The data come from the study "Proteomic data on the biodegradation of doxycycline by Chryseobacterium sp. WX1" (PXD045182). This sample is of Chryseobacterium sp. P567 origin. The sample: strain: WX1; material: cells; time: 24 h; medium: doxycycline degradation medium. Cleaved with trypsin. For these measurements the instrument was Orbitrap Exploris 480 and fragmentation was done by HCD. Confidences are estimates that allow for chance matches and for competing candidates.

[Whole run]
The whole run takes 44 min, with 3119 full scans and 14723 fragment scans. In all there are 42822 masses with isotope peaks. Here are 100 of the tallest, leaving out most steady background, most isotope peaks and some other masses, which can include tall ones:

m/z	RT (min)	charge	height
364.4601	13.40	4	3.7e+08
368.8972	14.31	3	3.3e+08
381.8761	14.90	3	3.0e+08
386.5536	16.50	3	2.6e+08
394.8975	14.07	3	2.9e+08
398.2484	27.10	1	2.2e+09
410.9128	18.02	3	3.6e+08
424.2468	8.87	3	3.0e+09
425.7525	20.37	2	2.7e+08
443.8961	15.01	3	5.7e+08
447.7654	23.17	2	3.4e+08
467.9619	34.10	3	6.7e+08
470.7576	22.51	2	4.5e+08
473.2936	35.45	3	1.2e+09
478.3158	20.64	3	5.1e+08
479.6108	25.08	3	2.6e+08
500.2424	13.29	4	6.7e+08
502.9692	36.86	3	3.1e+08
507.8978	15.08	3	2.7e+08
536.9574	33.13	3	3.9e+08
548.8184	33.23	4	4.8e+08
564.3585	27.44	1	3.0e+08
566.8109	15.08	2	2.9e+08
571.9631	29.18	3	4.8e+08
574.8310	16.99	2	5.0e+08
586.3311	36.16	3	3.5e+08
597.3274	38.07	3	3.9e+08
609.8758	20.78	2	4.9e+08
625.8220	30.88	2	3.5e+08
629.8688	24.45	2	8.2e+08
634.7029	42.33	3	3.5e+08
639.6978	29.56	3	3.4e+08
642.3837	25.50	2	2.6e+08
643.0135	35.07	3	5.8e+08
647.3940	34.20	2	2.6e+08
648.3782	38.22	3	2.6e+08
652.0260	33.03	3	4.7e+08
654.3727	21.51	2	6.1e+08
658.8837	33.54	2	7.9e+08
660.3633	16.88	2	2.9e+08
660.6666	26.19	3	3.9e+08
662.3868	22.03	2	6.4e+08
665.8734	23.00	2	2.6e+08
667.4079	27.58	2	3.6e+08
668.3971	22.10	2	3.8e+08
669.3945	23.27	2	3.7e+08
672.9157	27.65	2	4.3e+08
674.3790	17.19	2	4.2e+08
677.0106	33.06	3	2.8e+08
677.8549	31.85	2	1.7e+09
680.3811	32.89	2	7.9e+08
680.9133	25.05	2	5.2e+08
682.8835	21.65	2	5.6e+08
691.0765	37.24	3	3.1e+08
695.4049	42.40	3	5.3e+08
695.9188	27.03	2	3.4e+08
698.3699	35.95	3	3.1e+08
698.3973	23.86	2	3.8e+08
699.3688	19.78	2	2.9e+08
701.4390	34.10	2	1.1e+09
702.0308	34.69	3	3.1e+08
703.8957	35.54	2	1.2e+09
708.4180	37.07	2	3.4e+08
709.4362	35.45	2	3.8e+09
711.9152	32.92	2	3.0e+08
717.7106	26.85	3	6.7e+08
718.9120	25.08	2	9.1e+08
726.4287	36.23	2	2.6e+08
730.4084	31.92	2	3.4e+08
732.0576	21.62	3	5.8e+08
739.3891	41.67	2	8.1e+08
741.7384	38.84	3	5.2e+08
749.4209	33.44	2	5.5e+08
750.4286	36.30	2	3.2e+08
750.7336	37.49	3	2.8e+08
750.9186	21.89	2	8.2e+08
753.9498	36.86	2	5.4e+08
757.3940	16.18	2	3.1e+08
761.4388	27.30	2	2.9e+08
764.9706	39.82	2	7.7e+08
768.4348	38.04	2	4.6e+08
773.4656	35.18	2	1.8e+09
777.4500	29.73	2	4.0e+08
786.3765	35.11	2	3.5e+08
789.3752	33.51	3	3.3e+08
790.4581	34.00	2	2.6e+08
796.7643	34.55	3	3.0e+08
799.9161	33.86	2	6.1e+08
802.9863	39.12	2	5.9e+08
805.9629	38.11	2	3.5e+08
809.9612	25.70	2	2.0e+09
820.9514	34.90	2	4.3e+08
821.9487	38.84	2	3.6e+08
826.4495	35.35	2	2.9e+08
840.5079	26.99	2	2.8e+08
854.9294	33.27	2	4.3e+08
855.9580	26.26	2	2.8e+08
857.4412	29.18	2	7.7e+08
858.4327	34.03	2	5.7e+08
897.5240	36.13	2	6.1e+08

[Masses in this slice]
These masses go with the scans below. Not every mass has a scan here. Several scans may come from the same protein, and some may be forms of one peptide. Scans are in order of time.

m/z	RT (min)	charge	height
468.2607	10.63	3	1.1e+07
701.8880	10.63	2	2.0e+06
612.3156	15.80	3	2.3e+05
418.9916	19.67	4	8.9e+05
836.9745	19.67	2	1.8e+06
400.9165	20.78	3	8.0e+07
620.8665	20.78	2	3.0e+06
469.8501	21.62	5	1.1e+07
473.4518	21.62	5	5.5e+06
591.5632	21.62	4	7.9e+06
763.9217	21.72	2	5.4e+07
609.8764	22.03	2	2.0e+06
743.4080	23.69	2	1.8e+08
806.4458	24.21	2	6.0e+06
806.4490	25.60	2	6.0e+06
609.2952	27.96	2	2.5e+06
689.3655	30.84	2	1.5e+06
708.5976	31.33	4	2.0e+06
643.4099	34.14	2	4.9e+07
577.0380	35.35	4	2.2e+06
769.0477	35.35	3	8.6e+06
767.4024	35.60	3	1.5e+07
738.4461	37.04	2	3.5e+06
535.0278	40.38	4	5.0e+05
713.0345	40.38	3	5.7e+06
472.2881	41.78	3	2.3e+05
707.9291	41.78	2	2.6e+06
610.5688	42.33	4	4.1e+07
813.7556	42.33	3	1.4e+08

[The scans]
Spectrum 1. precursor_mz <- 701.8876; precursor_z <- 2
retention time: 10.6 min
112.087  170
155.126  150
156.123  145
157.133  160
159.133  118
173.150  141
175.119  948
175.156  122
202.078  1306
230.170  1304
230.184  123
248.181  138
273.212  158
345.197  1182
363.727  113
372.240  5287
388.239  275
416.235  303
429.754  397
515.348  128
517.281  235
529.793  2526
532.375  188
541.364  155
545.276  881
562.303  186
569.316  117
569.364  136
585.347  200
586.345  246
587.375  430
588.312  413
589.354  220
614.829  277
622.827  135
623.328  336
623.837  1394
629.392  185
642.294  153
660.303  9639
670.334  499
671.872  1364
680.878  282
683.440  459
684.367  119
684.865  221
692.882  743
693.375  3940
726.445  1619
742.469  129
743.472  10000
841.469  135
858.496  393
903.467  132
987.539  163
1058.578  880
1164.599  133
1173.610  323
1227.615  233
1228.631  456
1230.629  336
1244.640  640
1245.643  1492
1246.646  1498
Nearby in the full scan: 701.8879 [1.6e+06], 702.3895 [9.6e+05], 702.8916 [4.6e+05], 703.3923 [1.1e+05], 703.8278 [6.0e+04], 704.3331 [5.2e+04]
Ions assigned: 175.119 [y1], 532.375 [y2], 743.472 [y4], 372.240 [y4++], 858.496 [y5], 429.754 [y5++], 987.539 [y6], 1058.578 [y7], 529.793 [y7++], 345.197 [b1], 416.235 [b2], 545.276 [b3], 660.303 [b4], 614.829 [b7++], 515.348 [y2-NH3], 629.392 [y3-NH3], 726.445 [y4-NH3], 363.727 [y4-NH3++], 841.469 [y5-NH3], 642.294 [b4-H2O], 388.239 [a2], 517.281 [a3], 692.882 [p-H2O++], 693.375 [p-NH3++], 569.364 [internal PNK(tmt)], 112.087 [immonium R-NH3], 230.170 [whole tag]
Likeliest peptide: (tmt)-DAEDPNK(tmt)R (98%)
Source protein: DUF255 domain-containing protein (EU348_03420, A0A411DIR9, Chryseobacterium indologenes)

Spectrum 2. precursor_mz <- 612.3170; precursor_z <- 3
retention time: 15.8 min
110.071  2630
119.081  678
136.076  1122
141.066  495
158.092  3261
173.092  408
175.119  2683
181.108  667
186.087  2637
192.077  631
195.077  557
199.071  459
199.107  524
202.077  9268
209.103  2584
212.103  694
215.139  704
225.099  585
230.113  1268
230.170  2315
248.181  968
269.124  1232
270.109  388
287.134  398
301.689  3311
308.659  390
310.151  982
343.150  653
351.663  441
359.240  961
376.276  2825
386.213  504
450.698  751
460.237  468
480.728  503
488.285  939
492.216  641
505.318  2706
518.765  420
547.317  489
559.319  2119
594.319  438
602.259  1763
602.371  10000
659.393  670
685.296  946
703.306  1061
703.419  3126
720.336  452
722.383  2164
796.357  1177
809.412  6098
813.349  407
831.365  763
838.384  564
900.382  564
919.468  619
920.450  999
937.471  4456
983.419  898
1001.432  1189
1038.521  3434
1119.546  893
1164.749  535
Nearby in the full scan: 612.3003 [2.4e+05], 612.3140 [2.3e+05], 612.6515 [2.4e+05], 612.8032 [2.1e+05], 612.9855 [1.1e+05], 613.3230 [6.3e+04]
Ions assigned: 376.276 [y1], 505.318 [y2], 602.371 [y3], 301.689 [y3++], 703.419 [y4], 209.103 [b2], 310.151 [b3], 602.259 [b5], 703.306 [b6], 831.365 [b7], 685.296 [b6-H2O], 343.150 [b6-H2O++], 813.349 [b7-H2O], 900.382 [b8-H2O], 450.698 [b8-H2O++], 1001.432 [b9-H2O], 181.108 [a2], 110.071 [immonium H], 136.076 [immonium Y], 230.170 [whole tag]
Likeliest peptide: AHTYETQSTITPEK(tmt) (99%)
Source protein: Carbonic anhydrase (EU348_17430, A0A411DRA7, Chryseobacterium indologenes)

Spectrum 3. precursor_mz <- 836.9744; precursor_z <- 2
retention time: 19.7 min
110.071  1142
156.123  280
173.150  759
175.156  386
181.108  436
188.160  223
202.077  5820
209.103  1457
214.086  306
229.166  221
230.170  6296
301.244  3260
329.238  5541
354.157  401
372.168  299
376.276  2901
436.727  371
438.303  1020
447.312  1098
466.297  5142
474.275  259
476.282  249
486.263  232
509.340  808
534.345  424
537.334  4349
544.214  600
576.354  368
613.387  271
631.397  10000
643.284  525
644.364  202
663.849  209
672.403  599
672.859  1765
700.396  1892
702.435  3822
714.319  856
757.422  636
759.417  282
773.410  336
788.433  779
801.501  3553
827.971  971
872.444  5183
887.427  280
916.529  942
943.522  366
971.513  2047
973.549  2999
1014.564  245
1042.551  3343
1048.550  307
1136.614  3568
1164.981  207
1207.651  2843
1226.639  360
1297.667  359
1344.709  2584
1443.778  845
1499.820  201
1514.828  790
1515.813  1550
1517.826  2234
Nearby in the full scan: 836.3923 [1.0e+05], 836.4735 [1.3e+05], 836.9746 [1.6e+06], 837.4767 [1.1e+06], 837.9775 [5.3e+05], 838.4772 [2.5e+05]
Ions assigned: 376.276 [y1], 447.312 [y2], 534.345 [y3], 631.397 [y4], 702.435 [y5], 801.501 [y6], 916.529 [y7], 973.549 [y8], 1136.614 [y9], 1207.651 [y10], 1344.709 [y11], 672.859 [y11++], 329.238 [b1], 466.297 [b2], 537.334 [b3], 700.396 [b4], 757.422 [b5], 872.444 [b6], 436.727 [b6++], 971.513 [b7], 486.263 [b7++], 1042.551 [b8], 1226.639 [b10], 1297.667 [b11], 613.387 [y4-H2O], 663.849 [y11-H2O++], 301.244 [a1], 438.303 [a2], 509.340 [a3], 672.403 [a4], 943.522 [a7], 827.971 [p-H2O++], 181.108 [internal HA-CO], 209.103 [internal HA], 372.168 [internal HAY], 110.071 [immonium H], 230.170 [whole tag]
Likeliest peptide: (tmt)-VHAYGDVAPSAK(tmt) (99%)
Source protein: Adenylosuccinate lyase (EU348_03110, A0A411DIM8, Chryseobacterium indologenes)

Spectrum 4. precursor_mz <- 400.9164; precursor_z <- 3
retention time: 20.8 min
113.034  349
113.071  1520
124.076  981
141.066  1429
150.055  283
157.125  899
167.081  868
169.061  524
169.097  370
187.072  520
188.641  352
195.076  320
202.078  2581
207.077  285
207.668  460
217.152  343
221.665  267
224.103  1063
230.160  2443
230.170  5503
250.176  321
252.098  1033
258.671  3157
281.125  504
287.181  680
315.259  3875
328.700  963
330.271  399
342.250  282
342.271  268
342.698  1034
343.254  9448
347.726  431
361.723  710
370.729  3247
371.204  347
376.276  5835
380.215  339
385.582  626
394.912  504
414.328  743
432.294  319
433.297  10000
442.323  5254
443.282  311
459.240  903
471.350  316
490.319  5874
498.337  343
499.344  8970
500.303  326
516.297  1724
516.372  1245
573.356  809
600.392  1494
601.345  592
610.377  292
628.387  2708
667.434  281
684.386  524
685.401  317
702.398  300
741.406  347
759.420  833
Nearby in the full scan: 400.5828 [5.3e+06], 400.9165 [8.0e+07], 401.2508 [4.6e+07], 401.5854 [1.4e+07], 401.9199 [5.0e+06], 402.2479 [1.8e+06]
Ions assigned: 376.276 [y1], 188.641 [y1++], 433.297 [y2], 217.152 [y2++], 490.319 [y3], 573.356 [y4], 287.181 [y4++], 702.398 [y5], 759.420 [y6], 380.215 [y6++], 343.254 [b1], 442.323 [b2], 499.344 [b3], 628.387 [b4], 684.386 [y5-H2O], 342.698 [y5-H2O++], 741.406 [y6-H2O], 371.204 [y6-H2O++], 610.377 [b4-H2O], 315.259 [a1], 414.328 [a2], 471.350 [a3], 600.392 [a4], 394.912 [p-H2O+++], 113.071 [internal T(-h2o)G-CO], 141.066 [internal T(-h2o)G], 169.061 [internal GE-H2O], 187.072 [internal GE], 230.170 [whole tag]
Likeliest peptide: (tmt)-IVGET(-h2o)GGK(tmt) (90%)
Source protein: L-glutamate gamma-semialdehyde dehydrogenase (pruA, A0A1Z3W2Z1, Chryseobacterium indologenes)

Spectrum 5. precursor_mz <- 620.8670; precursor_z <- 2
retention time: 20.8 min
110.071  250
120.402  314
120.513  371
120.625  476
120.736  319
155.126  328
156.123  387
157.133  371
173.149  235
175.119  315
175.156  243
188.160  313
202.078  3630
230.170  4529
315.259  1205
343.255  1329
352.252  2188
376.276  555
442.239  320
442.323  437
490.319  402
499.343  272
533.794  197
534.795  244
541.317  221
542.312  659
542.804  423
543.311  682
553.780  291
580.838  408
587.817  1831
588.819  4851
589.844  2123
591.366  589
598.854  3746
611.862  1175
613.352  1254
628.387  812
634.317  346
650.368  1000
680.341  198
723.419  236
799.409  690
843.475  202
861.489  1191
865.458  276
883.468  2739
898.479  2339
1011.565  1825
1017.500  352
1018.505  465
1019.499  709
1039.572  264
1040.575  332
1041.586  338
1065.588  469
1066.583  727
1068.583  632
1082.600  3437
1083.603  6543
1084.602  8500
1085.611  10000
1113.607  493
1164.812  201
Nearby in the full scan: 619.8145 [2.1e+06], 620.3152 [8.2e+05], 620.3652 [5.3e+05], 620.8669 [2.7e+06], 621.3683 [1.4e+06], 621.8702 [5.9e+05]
Ions assigned: 376.276 [y1], 490.319 [y3], 591.366 [y4], 799.409 [y6], 898.479 [y7], 343.255 [b1], 442.323 [b2], 499.343 [b3], 650.368 [b4], 865.458 [b7], 315.259 [a1], 611.862 [p-H2O++], 230.170 [whole tag]
Likeliest peptide: (tmt)-IVGETGGK(tmt) + a sodium ion in place of a proton (+21.982 Da) (site open) (40%)
Source protein: L-glutamate gamma-semialdehyde dehydrogenase (pruA, A0A1Z3W2Z1, Chryseobacterium indologenes), if the peptide is right

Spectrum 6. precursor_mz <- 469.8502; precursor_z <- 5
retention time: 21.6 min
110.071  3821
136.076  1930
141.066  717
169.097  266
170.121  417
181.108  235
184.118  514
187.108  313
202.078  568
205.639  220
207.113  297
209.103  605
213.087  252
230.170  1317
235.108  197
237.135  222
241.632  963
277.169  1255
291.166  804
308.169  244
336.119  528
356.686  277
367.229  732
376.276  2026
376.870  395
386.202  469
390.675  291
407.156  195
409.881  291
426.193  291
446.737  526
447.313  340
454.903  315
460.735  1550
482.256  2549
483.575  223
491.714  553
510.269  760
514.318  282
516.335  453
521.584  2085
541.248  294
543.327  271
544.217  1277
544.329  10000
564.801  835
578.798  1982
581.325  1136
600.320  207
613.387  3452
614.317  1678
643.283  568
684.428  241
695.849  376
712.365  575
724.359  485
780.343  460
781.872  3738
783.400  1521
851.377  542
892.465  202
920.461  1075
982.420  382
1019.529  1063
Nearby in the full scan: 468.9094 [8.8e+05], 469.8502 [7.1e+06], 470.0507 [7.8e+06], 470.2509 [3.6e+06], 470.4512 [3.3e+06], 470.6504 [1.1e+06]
Ions assigned: 376.276 [y1], 447.313 [y2], 516.335 [y3], 613.387 [y4], 684.428 [y5], 367.229 [b1], 184.118 [b1++], 482.256 [b2], 241.632 [b2++], 581.325 [b3], 291.166 [b3++], 712.365 [b4], 356.686 [b4++], 783.400 [b5], 920.461 [b6], 460.735 [b6++], 1019.529 [b7], 510.269 [b7++], 578.798 [b8++], 386.202 [b8+++], 614.317 [b9++], 409.881 [b9+++], 695.849 [b10++], 724.359 [b11++], 781.872 [b12++], 521.584 [b12+++], 892.465 [a6], 141.066 [internal S(-h2o)A], 169.097 [internal AP], 181.108 [internal AH-CO], 207.113 [internal AY-CO], 209.103 [internal AH], 235.108 [internal AY], 237.135 [internal HV], 308.169 [internal AHV], 336.119 [internal YGD], 407.156 [internal AYGD], 110.071 [immonium H], 136.076 [immonium Y], 230.170 [whole tag]
Likeliest peptide: (tmt)-HDVMAHVHAYGDVAPS(-h2o)AK(tmt) (90%)
Source protein: Adenylosuccinate lyase (EU348_03110, A0A411DIM8, Chryseobacterium indologenes)

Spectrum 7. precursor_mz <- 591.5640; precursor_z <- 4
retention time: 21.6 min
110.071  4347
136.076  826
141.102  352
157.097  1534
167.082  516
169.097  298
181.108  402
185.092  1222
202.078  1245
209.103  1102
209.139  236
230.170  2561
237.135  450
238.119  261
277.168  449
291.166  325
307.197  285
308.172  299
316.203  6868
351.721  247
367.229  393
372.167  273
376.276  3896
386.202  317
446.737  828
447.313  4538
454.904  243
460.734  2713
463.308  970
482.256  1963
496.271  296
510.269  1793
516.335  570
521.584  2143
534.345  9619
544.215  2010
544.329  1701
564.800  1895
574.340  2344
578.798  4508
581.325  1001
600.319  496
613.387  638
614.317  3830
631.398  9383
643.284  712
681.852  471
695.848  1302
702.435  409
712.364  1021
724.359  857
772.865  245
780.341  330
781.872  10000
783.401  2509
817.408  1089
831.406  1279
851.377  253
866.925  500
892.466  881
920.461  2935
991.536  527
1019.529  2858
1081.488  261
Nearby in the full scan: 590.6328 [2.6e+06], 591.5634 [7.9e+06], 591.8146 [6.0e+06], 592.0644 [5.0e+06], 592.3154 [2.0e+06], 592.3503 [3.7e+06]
Against scan 6, the neutral mass is about 18.01 Da heavier. Recurring here: that scan's b8+++, b9++, b10++, b11++, b12++, b12+++, y1 and y2. Moved by the same mass: scan 6's y3 to 534.345, y4 to 631.398, y5 to 702.435.
Ions assigned: 376.276 [y1], 447.313 [y2], 534.345 [y3], 631.398 [y4], 316.203 [y4++], 702.435 [y5], 351.721 [y5++], 367.229 [b1], 482.256 [b2], 581.325 [b3], 291.166 [b3++], 712.364 [b4], 783.401 [b5], 920.461 [b6], 460.734 [b6++], 1019.529 [b7], 510.269 [b7++], 578.798 [b8++], 386.202 [b8+++], 614.317 [b9++], 695.848 [b10++], 724.359 [b11++], 781.872 [b12++], 521.584 [b12+++], 831.406 [b13++], 866.925 [b14++], 516.335 [y3-H2O], 613.387 [y4-H2O], 307.197 [y4-H2O++], 772.865 [b12-H2O++], 892.466 [a6], 991.536 [a7], 141.102 [internal AP-CO], 157.097 [internal PS-CO], 167.082 [internal PS-H2O], 169.097 [internal AP], 181.108 [internal AH-CO], 185.092 [internal PS], 209.103 [internal AH], 209.139 [internal HV-CO], 237.135 [internal HV], 308.172 [internal AHV], 372.167 [internal HAY], 110.071 [immonium H], 136.076 [immonium Y], 230.170 [whole tag]
Likeliest peptide: (tmt)-HDVMAHVHAYGDVAPSAK(tmt) (99%)
Source protein: Adenylosuccinate lyase (EU348_03110, A0A411DIM8, Chryseobacterium indologenes)

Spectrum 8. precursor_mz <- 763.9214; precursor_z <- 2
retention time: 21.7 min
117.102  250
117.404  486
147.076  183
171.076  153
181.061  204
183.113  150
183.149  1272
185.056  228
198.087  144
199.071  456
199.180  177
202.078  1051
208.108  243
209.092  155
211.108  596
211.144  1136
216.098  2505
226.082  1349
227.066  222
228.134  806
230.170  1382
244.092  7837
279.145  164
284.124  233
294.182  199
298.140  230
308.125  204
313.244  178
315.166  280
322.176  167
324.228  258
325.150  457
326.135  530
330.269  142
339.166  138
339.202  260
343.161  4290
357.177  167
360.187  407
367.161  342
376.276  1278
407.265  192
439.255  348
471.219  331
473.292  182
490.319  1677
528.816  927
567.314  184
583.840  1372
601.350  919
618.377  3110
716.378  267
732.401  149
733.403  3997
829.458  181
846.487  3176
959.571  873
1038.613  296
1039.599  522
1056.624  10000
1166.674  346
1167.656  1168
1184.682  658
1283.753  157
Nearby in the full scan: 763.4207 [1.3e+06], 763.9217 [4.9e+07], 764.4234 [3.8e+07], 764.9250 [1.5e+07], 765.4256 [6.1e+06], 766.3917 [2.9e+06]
Ions assigned: 376.276 [y1], 490.319 [y2], 618.377 [y3], 733.403 [y4], 846.487 [y5], 959.571 [y6], 1056.624 [y7], 528.816 [y7++], 1184.682 [y8], 1283.753 [y9], 244.092 [b2], 343.161 [b3], 471.219 [b4], 473.292 [y2-NH3], 601.350 [y3-NH3], 716.378 [y4-NH3], 829.458 [y5-NH3], 1038.613 [y7-H2O], 1039.599 [y7-NH3], 1166.674 [y8-H2O], 1167.656 [y8-NH3], 583.840 [y8-H2O++], 226.082 [b2-H2O], 227.066 [b2-NH3], 325.150 [b3-H2O], 326.135 [b3-NH3], 216.098 [a2], 315.166 [a3], 183.149 [internal PI-CO], 211.144 [internal PI], 228.134 [internal VQ], 324.228 [internal PII], 339.166 [internal EVQ-H2O], 339.202 [internal QPI], 357.177 [internal EVQ], 439.255 [internal PIID], 567.314 [internal PIIDQ], 230.170 [whole tag]
Likeliest peptide: NEVQPIIDQNK(tmt) (50%) / NEVQPILDQNK(tmt) (50%)
I/L variants: identical fragment masses.
Source protein: Adenylosuccinate lyase (EU348_03110, A0A411DIM8, Chryseobacterium indologenes)

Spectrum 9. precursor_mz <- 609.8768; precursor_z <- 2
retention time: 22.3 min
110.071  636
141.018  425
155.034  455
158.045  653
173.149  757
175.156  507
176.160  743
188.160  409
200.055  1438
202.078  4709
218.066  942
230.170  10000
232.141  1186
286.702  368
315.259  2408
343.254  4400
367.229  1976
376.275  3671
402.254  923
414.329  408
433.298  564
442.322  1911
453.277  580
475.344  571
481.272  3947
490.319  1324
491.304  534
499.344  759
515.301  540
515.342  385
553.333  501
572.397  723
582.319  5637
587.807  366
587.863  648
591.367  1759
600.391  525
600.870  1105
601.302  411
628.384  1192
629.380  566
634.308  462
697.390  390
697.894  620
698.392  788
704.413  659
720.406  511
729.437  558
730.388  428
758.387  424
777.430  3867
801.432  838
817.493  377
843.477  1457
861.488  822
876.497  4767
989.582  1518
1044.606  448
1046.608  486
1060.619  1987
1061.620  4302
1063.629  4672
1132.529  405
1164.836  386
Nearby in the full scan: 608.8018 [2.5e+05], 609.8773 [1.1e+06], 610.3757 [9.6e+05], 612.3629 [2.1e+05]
Against scan 4, this peptide measures about 18.01 Da heavier. Recurring here: scan 4's b1, b2, b3, b4, y1, y2 and y3. Moved by the same mass: that scan's y4 to 591.367, y5 to 720.406, y6 to 777.430.
Ions assigned: 376.275 [y1], 433.298 [y2], 490.319 [y3], 591.367 [y4], 720.406 [y5], 777.430 [y6], 876.497 [y7], 343.254 [b1], 442.322 [b2], 499.344 [b3], 628.384 [b4], 729.437 [b5], 843.477 [b7], 315.259 [a1], 414.329 [a2], 600.391 [a4], 600.870 [p-H2O++], 230.170 [whole tag]
Likeliest peptide: (tmt)-IVGETGGK(tmt) (99%)
Source protein: L-glutamate gamma-semialdehyde dehydrogenase (pruA, A0A1Z3W2Z1, Chryseobacterium indologenes)

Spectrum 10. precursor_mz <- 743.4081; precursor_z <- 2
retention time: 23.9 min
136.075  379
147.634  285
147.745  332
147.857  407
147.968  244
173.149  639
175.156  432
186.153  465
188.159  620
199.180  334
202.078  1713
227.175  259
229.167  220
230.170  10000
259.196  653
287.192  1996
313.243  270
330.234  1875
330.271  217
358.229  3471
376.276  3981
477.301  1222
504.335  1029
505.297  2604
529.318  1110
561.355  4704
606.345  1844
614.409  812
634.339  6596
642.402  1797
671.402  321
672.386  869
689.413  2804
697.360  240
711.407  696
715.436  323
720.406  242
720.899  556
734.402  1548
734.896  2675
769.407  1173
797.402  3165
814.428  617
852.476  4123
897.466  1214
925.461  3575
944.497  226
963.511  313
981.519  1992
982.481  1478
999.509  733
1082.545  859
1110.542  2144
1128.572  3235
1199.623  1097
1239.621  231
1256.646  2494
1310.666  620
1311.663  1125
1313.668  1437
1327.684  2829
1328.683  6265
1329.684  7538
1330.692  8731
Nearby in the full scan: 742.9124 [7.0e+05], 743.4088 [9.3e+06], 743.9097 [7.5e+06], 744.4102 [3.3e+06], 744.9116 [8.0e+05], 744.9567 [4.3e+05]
Ions assigned: 376.276 [y1], 504.335 [y2], 561.355 [y3], 689.413 [y4], 852.476 [y5], 981.519 [y6], 1199.623 [y8], 287.192 [b1], 358.229 [b2], 505.297 [b3], 634.339 [b4], 797.402 [b5], 925.461 [b6], 982.481 [b7], 1110.542 [b8], 671.402 [y4-H2O], 672.386 [y4-NH3], 963.511 [y6-H2O], 259.196 [a1], 330.234 [a2], 477.301 [a3], 606.345 [a4], 769.407 [a5], 897.466 [a6], 1082.545 [a8], 734.402 [p-H2O++], 734.896 [p-NH3++], 136.075 [immonium Y], 230.170 [whole tag]
Likeliest peptide: (tmt)-GAFEYQGQK(tmt) (99%)
Source protein: L-glutamate gamma-semialdehyde dehydrogenase (pruA, A0A1Z3W2Z1, Chryseobacterium indologenes)

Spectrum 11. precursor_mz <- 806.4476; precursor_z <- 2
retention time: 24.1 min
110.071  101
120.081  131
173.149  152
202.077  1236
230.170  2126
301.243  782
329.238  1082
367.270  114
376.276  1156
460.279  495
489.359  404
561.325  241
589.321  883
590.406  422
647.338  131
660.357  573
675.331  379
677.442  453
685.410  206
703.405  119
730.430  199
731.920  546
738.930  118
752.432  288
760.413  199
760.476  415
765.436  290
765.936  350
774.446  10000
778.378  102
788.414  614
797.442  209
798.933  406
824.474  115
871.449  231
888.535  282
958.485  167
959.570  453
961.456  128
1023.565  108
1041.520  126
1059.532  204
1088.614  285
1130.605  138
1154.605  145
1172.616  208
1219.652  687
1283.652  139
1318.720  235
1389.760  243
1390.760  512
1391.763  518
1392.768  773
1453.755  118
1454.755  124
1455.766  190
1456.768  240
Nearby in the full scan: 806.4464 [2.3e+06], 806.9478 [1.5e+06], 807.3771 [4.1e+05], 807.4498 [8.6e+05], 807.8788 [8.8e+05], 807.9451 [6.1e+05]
Ions assigned: 376.276 [y1], 489.359 [y2], 590.406 [y3], 677.442 [y4], 824.474 [y5], 1023.565 [y7], 1283.652 [y9], 329.238 [b1], 460.279 [b2], 589.321 [b3], 660.357 [b4], 788.414 [b5], 760.476 [y5-CH4SO], 888.535 [y6-CH4SO], 959.570 [y7-CH4SO], 1088.614 [y8-CH4SO], 1219.652 [y9-CH4SO], 871.449 [b6-CH4SO], 958.485 [b7-CH4SO], 1059.532 [b8-CH4SO], 1172.616 [b9-CH4SO], 301.243 [a1], 561.325 [a3], 774.446 [p-CH4SO++], 797.442 [p-H2O++], 230.170 [whole tag]
Likeliest peptide: (tmt)-VMEAQM(ox)STIK(tmt) (99%)
Source protein: L-glutamate gamma-semialdehyde dehydrogenase (pruA, A0A1Z3W2Z1, Chryseobacterium indologenes)

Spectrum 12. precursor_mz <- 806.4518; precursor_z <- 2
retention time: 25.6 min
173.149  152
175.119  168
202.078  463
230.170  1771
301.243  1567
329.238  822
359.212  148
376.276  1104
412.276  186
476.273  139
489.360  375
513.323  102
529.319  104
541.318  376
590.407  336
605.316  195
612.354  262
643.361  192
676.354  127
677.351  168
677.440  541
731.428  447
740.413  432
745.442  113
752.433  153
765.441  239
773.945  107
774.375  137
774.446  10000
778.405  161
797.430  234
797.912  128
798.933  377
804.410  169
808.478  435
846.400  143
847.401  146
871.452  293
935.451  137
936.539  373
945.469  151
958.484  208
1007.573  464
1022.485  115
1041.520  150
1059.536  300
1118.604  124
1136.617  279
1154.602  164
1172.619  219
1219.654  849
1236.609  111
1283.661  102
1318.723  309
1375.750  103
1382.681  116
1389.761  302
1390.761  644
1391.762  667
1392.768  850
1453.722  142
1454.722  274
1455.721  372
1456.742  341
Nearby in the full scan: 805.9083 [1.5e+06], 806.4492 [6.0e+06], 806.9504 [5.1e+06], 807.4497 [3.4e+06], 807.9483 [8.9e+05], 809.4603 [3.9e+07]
Same precursor as scan 11, but 2 min later. A modification may sit on another residue here, which would move the fragments between the two sites. Shared peaks include scan 11's b1, y1, y2, y3, y4 and y9.
Ions assigned: 376.276 [y1], 489.360 [y2], 590.407 [y3], 677.440 [y4], 808.478 [y5], 936.539 [y6], 1007.573 [y7], 1136.617 [y8], 1283.661 [y9], 329.238 [b1], 476.273 [b2], 605.316 [b3], 676.354 [b4], 804.410 [b5], 935.451 [b6], 1022.485 [b7], 1236.609 [b9], 1118.604 [y8-H2O], 1219.654 [y9-CH4SO], 412.276 [b2-CH4SO], 541.318 [b3-CH4SO], 612.354 [b4-CH4SO], 740.413 [b5-CH4SO], 871.452 [b6-CH4SO], 958.484 [b7-CH4SO], 1059.536 [b8-CH4SO], 1172.619 [b9-CH4SO], 301.243 [a1], 774.446 [p-CH4SO++], 230.170 [whole tag]
Likeliest peptide: (tmt)-VM(ox)EAQMSTIK(tmt) (90%)
Source protein: L-glutamate gamma-semialdehyde dehydrogenase (pruA, A0A1Z3W2Z1, Chryseobacterium indologenes)

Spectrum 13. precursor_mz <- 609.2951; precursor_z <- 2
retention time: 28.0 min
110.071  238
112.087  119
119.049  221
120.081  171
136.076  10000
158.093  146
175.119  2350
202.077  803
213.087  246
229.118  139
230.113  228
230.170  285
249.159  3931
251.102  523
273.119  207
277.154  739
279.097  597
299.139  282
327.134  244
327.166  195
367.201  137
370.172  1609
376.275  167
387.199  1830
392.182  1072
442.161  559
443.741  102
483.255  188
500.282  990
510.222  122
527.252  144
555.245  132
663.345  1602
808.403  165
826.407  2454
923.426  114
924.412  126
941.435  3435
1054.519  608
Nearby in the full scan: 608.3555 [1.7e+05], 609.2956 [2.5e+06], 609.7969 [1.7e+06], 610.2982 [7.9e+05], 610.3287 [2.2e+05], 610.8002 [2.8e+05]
Ions assigned: 175.119 [y1], 387.199 [y3], 500.282 [y4], 663.345 [y5], 826.407 [y6], 941.435 [y7], 1054.519 [y8], 277.154 [b2], 392.182 [b3], 555.245 [b4], 158.093 [y1-NH3], 273.119 [y2-NH3], 370.172 [y3-NH3], 483.255 [y4-NH3], 808.403 [y6-H2O], 923.426 [y7-H2O], 924.412 [y7-NH3], 249.159 [a2], 527.252 [a4], 213.087 [internal PD], 229.118 [internal LD], 251.102 [internal DY-CO], 279.097 [internal DY], 299.139 [internal YY-CO], 327.134 [internal YY], 442.161 [internal DYY], 112.087 [immonium R-NH3], 136.076 [immonium Y]
Likeliest peptide: YLDYYIPDR (99%)
Source protein: Single-stranded-DNA-specific exonuclease RecJ (recJ, A0A1Z3W7H8, Chryseobacterium indologenes)

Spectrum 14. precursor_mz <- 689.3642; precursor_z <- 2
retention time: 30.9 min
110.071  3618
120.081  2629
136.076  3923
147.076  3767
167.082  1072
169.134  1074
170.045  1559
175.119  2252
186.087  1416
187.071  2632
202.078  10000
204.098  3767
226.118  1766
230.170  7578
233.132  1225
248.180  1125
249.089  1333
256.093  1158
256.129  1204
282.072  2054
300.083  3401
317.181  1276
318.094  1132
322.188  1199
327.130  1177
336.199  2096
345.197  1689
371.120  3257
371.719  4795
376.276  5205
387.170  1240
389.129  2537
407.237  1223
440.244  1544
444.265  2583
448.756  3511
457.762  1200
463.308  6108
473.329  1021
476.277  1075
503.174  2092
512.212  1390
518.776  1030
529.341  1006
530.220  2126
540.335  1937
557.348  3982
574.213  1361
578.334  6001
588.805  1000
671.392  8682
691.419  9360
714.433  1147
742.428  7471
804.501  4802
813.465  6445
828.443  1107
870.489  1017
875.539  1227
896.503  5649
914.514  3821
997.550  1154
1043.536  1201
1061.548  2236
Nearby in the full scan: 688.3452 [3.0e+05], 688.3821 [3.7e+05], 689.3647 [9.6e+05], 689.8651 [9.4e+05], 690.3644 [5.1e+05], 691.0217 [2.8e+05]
Ions assigned: 147.076 [y1], 204.098 [y2], 317.181 [y3], 345.197 [b1], 444.265 [b2], 557.348 [b3], 671.392 [b4], 742.428 [b5], 813.465 [b6], 914.514 [b7], 1061.548 [b8], 186.087 [y2-H2O], 187.071 [y2-NH3], 896.503 [b7-H2O], 997.550 [b8-CH4SO], 1043.536 [b8-H2O], 714.433 [a5], 230.170 [whole tag]
Likeliest peptide: (tmt)-DVINAATM(ox)IGQ (99%)
Source protein: L-glutamate gamma-semialdehyde dehydrogenase (pruA, A0A1Z3W2Z1, Chryseobacterium indologenes)

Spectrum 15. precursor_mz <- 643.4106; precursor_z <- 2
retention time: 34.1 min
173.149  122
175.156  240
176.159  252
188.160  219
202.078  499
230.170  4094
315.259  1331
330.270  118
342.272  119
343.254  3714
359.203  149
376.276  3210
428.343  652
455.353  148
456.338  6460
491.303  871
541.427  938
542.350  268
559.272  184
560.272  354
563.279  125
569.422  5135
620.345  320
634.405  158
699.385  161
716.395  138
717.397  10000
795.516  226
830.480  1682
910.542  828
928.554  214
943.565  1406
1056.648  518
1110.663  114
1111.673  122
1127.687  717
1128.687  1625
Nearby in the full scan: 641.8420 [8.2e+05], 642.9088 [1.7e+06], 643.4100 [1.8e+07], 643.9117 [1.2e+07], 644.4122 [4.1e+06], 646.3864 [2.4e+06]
Ions assigned: 376.276 [y1], 491.303 [y2], 620.345 [y3], 717.397 [y4], 359.203 [y4++], 830.480 [y5], 943.565 [y6], 343.254 [b1], 456.338 [b2], 569.422 [b3], 795.516 [b5], 910.542 [b6], 699.385 [y4-H2O], 315.259 [a1], 428.343 [a2], 541.427 [a3], 634.405 [p-H2O++], 230.170 [whole tag]
Likeliest peptide: (tmt)-LLIPEDK(tmt) (99%)
Source protein: Single-stranded-DNA-specific exonuclease RecJ (recJ, A0A1Z3W7H8, Chryseobacterium indologenes)

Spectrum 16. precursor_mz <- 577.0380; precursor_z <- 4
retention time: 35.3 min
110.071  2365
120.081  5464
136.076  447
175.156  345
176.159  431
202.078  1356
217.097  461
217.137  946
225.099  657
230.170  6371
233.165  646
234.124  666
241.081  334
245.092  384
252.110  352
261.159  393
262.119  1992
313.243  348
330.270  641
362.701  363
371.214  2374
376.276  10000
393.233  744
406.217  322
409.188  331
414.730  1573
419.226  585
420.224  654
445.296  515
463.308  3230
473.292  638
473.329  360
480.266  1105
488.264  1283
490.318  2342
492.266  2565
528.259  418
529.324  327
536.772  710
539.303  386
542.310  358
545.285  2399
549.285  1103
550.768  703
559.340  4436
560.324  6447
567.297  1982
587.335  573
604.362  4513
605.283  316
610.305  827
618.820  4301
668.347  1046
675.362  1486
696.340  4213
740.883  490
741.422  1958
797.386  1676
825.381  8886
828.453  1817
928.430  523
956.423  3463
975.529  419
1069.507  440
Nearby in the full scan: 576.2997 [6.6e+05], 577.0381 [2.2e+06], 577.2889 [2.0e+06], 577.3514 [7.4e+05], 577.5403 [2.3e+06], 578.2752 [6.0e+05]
Ions assigned: 376.276 [y1], 490.318 [y2], 604.362 [y3], 741.422 [y4], 371.214 [y4++], 828.453 [y5], 414.730 [y5++], 975.529 [y6], 488.264 [y6++], 545.285 [y7++], 618.820 [y8++], 675.362 [y9++], 740.883 [y10++], 393.233 [b1], 480.266 [b2], 567.297 [b3], 696.340 [b4], 825.381 [b5], 956.423 [b6], 1069.507 [b7], 473.292 [y2-NH3], 587.335 [y3-NH3], 362.701 [y4-NH3++], 406.217 [y5-NH3++], 536.772 [y7-NH3++], 610.305 [y8-NH3++], 549.285 [b3-H2O], 539.303 [a3], 668.347 [a4], 797.386 [a5], 928.430 [a6], 225.099 [internal SH], 233.165 [internal LF-CO], 234.124 [internal FN-CO], 252.110 [internal HN], 261.159 [internal LF], 262.119 [internal FN], 409.188 [internal FNF], 110.071 [immonium H], 120.081 [immonium F], 136.076 [immonium Y], 230.170 [whole tag]
Likeliest peptide: (tmt)-YSSEEMLFNFSHNNK(tmt) (99%)
Source protein: Adenylosuccinate lyase (EU348_03110, A0A411DIM8, Chryseobacterium indologenes)

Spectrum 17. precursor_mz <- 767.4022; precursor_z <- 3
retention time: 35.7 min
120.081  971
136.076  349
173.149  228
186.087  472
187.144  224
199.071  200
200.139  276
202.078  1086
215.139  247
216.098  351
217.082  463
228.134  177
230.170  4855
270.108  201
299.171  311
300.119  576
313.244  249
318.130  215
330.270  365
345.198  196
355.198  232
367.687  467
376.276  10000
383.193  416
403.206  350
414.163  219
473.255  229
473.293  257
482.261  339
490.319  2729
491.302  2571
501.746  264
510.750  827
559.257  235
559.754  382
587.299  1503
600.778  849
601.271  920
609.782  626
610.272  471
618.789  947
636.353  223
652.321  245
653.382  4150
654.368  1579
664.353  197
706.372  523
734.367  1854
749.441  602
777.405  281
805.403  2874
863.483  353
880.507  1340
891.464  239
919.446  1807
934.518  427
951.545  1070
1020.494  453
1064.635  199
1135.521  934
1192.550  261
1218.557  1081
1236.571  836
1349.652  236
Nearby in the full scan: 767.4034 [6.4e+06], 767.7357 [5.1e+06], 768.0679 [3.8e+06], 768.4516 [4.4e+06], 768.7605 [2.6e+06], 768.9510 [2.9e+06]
Ions assigned: 376.276 [y1], 490.319 [y2], 653.382 [y3], 880.507 [y5], 951.545 [y6], 1064.635 [y7], 345.198 [b1], 473.255 [b2], 587.299 [b3], 734.367 [b4], 805.403 [b5], 919.446 [b6], 1020.494 [b7], 1135.521 [b8], 1236.571 [b9], 1349.652 [b10], 473.293 [y2-NH3], 636.353 [y3-NH3], 749.441 [y4-NH3], 863.483 [y5-NH3], 934.518 [y6-NH3], 1218.557 [b9-H2O], 706.372 [a4], 777.405 [a5], 186.087 [internal AN], 187.144 [internal TL-CO], 199.071 [internal TD-H2O], 200.139 [internal NL-CO], 215.139 [internal TL], 216.098 [internal NT], 217.082 [internal TD], 228.134 [internal NL], 299.171 [internal LAN], 300.119 [internal TDT-H2O], 318.130 [internal TDT], 120.081 [immonium F], 136.076 [immonium Y], 230.170 [whole tag]
Likeliest peptide: (tmt)-DQNFANTDTLANLYNK(tmt) (99%)
Source protein: DUF255 domain-containing protein (EU348_03420, A0A411DIR9, Chryseobacterium indologenes)

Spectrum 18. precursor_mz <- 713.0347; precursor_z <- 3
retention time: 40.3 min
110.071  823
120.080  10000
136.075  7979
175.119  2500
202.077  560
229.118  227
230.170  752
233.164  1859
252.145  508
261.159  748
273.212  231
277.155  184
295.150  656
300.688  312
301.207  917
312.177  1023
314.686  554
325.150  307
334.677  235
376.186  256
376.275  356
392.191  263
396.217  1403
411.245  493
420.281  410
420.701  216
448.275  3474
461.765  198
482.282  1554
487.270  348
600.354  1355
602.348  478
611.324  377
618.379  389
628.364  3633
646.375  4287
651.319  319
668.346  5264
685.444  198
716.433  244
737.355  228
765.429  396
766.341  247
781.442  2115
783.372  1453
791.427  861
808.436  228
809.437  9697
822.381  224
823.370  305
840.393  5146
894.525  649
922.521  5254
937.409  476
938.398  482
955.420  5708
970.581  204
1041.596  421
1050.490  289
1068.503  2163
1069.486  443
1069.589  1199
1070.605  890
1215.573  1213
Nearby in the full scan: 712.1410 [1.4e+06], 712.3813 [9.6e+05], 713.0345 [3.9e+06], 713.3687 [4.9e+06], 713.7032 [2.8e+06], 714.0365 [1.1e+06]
Ions assigned: 175.119 [y1], 312.177 [y2], 411.245 [y3], 482.282 [y4], 611.324 [y5], 668.346 [y6], 334.677 [y6++], 783.372 [y7], 392.191 [y7++], 840.393 [y8], 420.701 [y8++], 955.420 [y9], 1068.503 [y10], 1215.573 [y11], 301.207 [b1], 448.275 [b2], 646.375 [b4], 809.437 [b5], 922.521 [b6], 1069.589 [b7], 295.150 [y2-NH3], 651.319 [y6-NH3], 766.341 [y7-NH3], 822.381 [y8-H2O], 823.370 [y8-NH3], 937.409 [y9-H2O], 938.398 [y9-NH3], 1050.490 [y10-H2O], 737.355 [y13-H2O++], 628.364 [b4-H2O], 791.427 [b5-H2O], 273.212 [a1], 420.281 [a2], 618.379 [a4], 781.442 [a5], 894.525 [a6], 1041.596 [a7], 229.118 [internal ID], 233.164 [internal LF-CO], 261.159 [internal LF], 277.155 [internal YL], 376.186 [internal FID], 110.071 [immonium H], 120.080 [immonium F], 136.075 [immonium Y], 230.170 [whole tag]
Likeliest peptide: (tmt)-AFPTYLFIDGN(deam)GEAVHR (99%)
Source protein: DUF255 domain-containing protein (EU348_03420, A0A411DIR9, Chryseobacterium indologenes)

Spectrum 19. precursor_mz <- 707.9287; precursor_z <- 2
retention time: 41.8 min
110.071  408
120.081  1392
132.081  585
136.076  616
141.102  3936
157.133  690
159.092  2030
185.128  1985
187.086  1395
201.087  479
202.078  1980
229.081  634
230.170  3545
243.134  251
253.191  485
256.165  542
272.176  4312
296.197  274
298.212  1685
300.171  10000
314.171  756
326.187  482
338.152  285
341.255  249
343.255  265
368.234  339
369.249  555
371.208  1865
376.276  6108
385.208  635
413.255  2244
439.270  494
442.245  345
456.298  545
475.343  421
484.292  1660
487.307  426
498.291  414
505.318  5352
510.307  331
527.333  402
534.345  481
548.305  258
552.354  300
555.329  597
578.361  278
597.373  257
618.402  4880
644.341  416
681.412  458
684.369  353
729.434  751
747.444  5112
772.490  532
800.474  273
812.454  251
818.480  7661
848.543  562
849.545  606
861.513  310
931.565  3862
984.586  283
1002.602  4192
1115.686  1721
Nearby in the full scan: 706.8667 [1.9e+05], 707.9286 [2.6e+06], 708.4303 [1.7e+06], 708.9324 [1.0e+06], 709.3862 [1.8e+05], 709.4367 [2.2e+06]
Ions assigned: 376.276 [y1], 505.318 [y2], 618.402 [y3], 747.444 [y4], 818.480 [y5], 931.565 [y6], 1002.602 [y7], 1115.686 [y8], 300.171 [b2], 413.255 [b3], 484.292 [b4], 597.373 [b5], 487.307 [y2-H2O], 729.434 [y4-H2O], 800.474 [y5-H2O], 984.586 [y7-H2O], 272.176 [a2], 456.298 [a4], 157.133 [internal IA-CO], 185.128 [internal IA], 201.087 [internal AE], 243.134 [internal EI], 256.165 [internal ALA], 298.212 [internal IAL], 314.171 [internal LAE], 369.249 [internal IALA], 371.208 [internal WIA], 385.208 [internal ALAE], 159.092 [immonium W], 230.170 [whole tag]
Likeliest peptide: LWIALAEIEK(tmt) (99%)
Source protein: Adenylosuccinate lyase (EU348_03110, A0A411DIM8, Chryseobacterium indologenes)

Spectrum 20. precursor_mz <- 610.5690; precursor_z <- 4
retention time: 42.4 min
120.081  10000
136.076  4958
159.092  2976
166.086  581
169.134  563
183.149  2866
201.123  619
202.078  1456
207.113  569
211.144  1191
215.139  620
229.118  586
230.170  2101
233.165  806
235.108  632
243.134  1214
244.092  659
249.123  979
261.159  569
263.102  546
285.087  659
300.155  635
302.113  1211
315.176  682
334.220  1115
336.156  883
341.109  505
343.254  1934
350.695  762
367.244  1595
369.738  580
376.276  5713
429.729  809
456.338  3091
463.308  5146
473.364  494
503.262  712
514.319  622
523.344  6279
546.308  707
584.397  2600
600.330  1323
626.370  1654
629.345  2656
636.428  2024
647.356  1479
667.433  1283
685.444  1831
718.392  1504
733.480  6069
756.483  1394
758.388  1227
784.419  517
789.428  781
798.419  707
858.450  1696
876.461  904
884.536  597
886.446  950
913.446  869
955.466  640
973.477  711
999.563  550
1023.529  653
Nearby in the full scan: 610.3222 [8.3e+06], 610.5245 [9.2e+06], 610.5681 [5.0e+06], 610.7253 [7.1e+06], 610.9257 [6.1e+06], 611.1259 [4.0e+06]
Ions assigned: 376.276 [y1], 463.308 [y2], 626.370 [y3], 798.419 [y5], 913.446 [y6], 546.308 [b4], 647.356 [b5], 718.392 [b6], 789.428 [b7], 876.461 [b8], 1023.529 [b9], 629.345 [b5-H2O], 858.450 [b8-H2O], 120.081 [immonium F], 136.076 [immonium Y], 230.170 [whole tag]
Likeliest peptide: (tmt)-GTTGTAASFLELFN(deam)GDYSK(tmt) at M+1 (90%)
Source protein: Adenylosuccinate lyase (EU348_03110, A0A411DIM8, Chryseobacterium indologenes)

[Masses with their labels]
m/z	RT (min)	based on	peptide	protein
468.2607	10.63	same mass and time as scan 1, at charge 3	(tmt)-DAEDPNK(tmt)R	DUF255 domain-containing protein (A0A411DIR9)
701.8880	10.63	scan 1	(tmt)-DAEDPNK(tmt)R	DUF255 domain-containing protein (A0A411DIR9)
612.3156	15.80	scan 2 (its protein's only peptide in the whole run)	AHTYETQSTITPEK(tmt)	Carbonic anhydrase (A0A411DRA7) (rests on one peptide)
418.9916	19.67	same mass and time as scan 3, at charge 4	(tmt)-VHAYGDVAPSAK(tmt)	Adenylosuccinate lyase (A0A411DIM8)
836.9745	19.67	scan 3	(tmt)-VHAYGDVAPSAK(tmt)	Adenylosuccinate lyase (A0A411DIM8)
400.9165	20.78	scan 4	(tmt)-IVGET(-h2o)GGK(tmt)	pruA
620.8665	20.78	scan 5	(tmt)-IVGETGGK(tmt), carrying a sodium ion in place of a proton (+21.982 Da) at an undetermined site (only a guess)	pruA, if the peptide is right
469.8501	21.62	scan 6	(tmt)-HDVMAHVHAYGDVAPS(-h2o)AK(tmt)	Adenylosuccinate lyase (A0A411DIM8)
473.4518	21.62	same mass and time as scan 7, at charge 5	(tmt)-HDVMAHVHAYGDVAPSAK(tmt)	Adenylosuccinate lyase (A0A411DIM8)
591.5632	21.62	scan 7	(tmt)-HDVMAHVHAYGDVAPSAK(tmt)	Adenylosuccinate lyase (A0A411DIM8)
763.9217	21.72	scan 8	NEVQPIIDQNK(tmt) (I or L uncertain)	Adenylosuccinate lyase (A0A411DIM8)
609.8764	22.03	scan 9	(tmt)-IVGETGGK(tmt)	pruA
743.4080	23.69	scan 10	(tmt)-GAFEYQGQK(tmt)	pruA
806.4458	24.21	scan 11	(tmt)-VMEAQM(ox)STIK(tmt)	pruA
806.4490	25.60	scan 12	(tmt)-VM(ox)EAQMSTIK(tmt)	pruA
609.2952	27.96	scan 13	YLDYYIPDR	recJ
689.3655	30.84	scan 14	(tmt)-DVINAATM(ox)IGQ	pruA
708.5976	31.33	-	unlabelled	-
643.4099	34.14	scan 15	(tmt)-LLIPEDK(tmt)	recJ
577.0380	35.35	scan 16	(tmt)-YSSEEMLFNFSHNNK(tmt)	Adenylosuccinate lyase (A0A411DIM8)
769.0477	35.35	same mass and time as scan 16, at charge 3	(tmt)-YSSEEMLFNFSHNNK(tmt)	Adenylosuccinate lyase (A0A411DIM8)
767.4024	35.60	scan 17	(tmt)-DQNFANTDTLANLYNK(tmt)	DUF255 domain-containing protein (A0A411DIR9)
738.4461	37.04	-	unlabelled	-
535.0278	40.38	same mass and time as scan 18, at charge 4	(tmt)-AFPTYLFIDGN(deam)GEAVHR	DUF255 domain-containing protein (A0A411DIR9)
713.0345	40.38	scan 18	(tmt)-AFPTYLFIDGN(deam)GEAVHR	DUF255 domain-containing protein (A0A411DIR9)
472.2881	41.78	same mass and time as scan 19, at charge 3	LWIALAEIEK(tmt)	Adenylosuccinate lyase (A0A411DIM8)
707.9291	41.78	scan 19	LWIALAEIEK(tmt)	Adenylosuccinate lyase (A0A411DIM8)
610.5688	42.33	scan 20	(tmt)-GTTGTAASFLELFN(deam)GDYSK(tmt) at M+1	Adenylosuccinate lyase (A0A411DIM8)
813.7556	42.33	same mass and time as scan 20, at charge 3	(tmt)-GTTGTAASFLELFN(deam)GDYSK(tmt) at M+1	Adenylosuccinate lyase (A0A411DIM8)

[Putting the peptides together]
- Scans 1, 17 and 18: 3 peptides of DUF255 domain-containing protein (EU348_03420, A0A411DIR9, Chryseobacterium indologenes). These scans cover residues 98-114, 130-137 and 336-351 of its 386 residues.
- Scans 3, 6, 7, 8, 16, 19 and 20: 6 peptides of Adenylosuccinate lyase (EU348_03110, A0A411DIM8, Chryseobacterium indologenes). These scans cover residues 12-26, 33-42, 77-94, 191-209 and 454-464 of its 475 residues.
- Scans 4, 9, 10, 11, 12 and 14: 4 peptides of L-glutamate gamma-semialdehyde dehydrogenase (pruA, A0A1Z3W2Z1, Chryseobacterium indologenes). These scans cover residues 120-130, 290-297, 318-326 and 346-355 of its 541 residues. Scan 5 may belong here too.
- Scans 13 and 15: 2 peptides of Single-stranded-DNA-specific exonuclease RecJ (recJ, A0A1Z3W7H8, Chryseobacterium indologenes). These scans cover residues 110-118 and 264-270 of its 570 residues.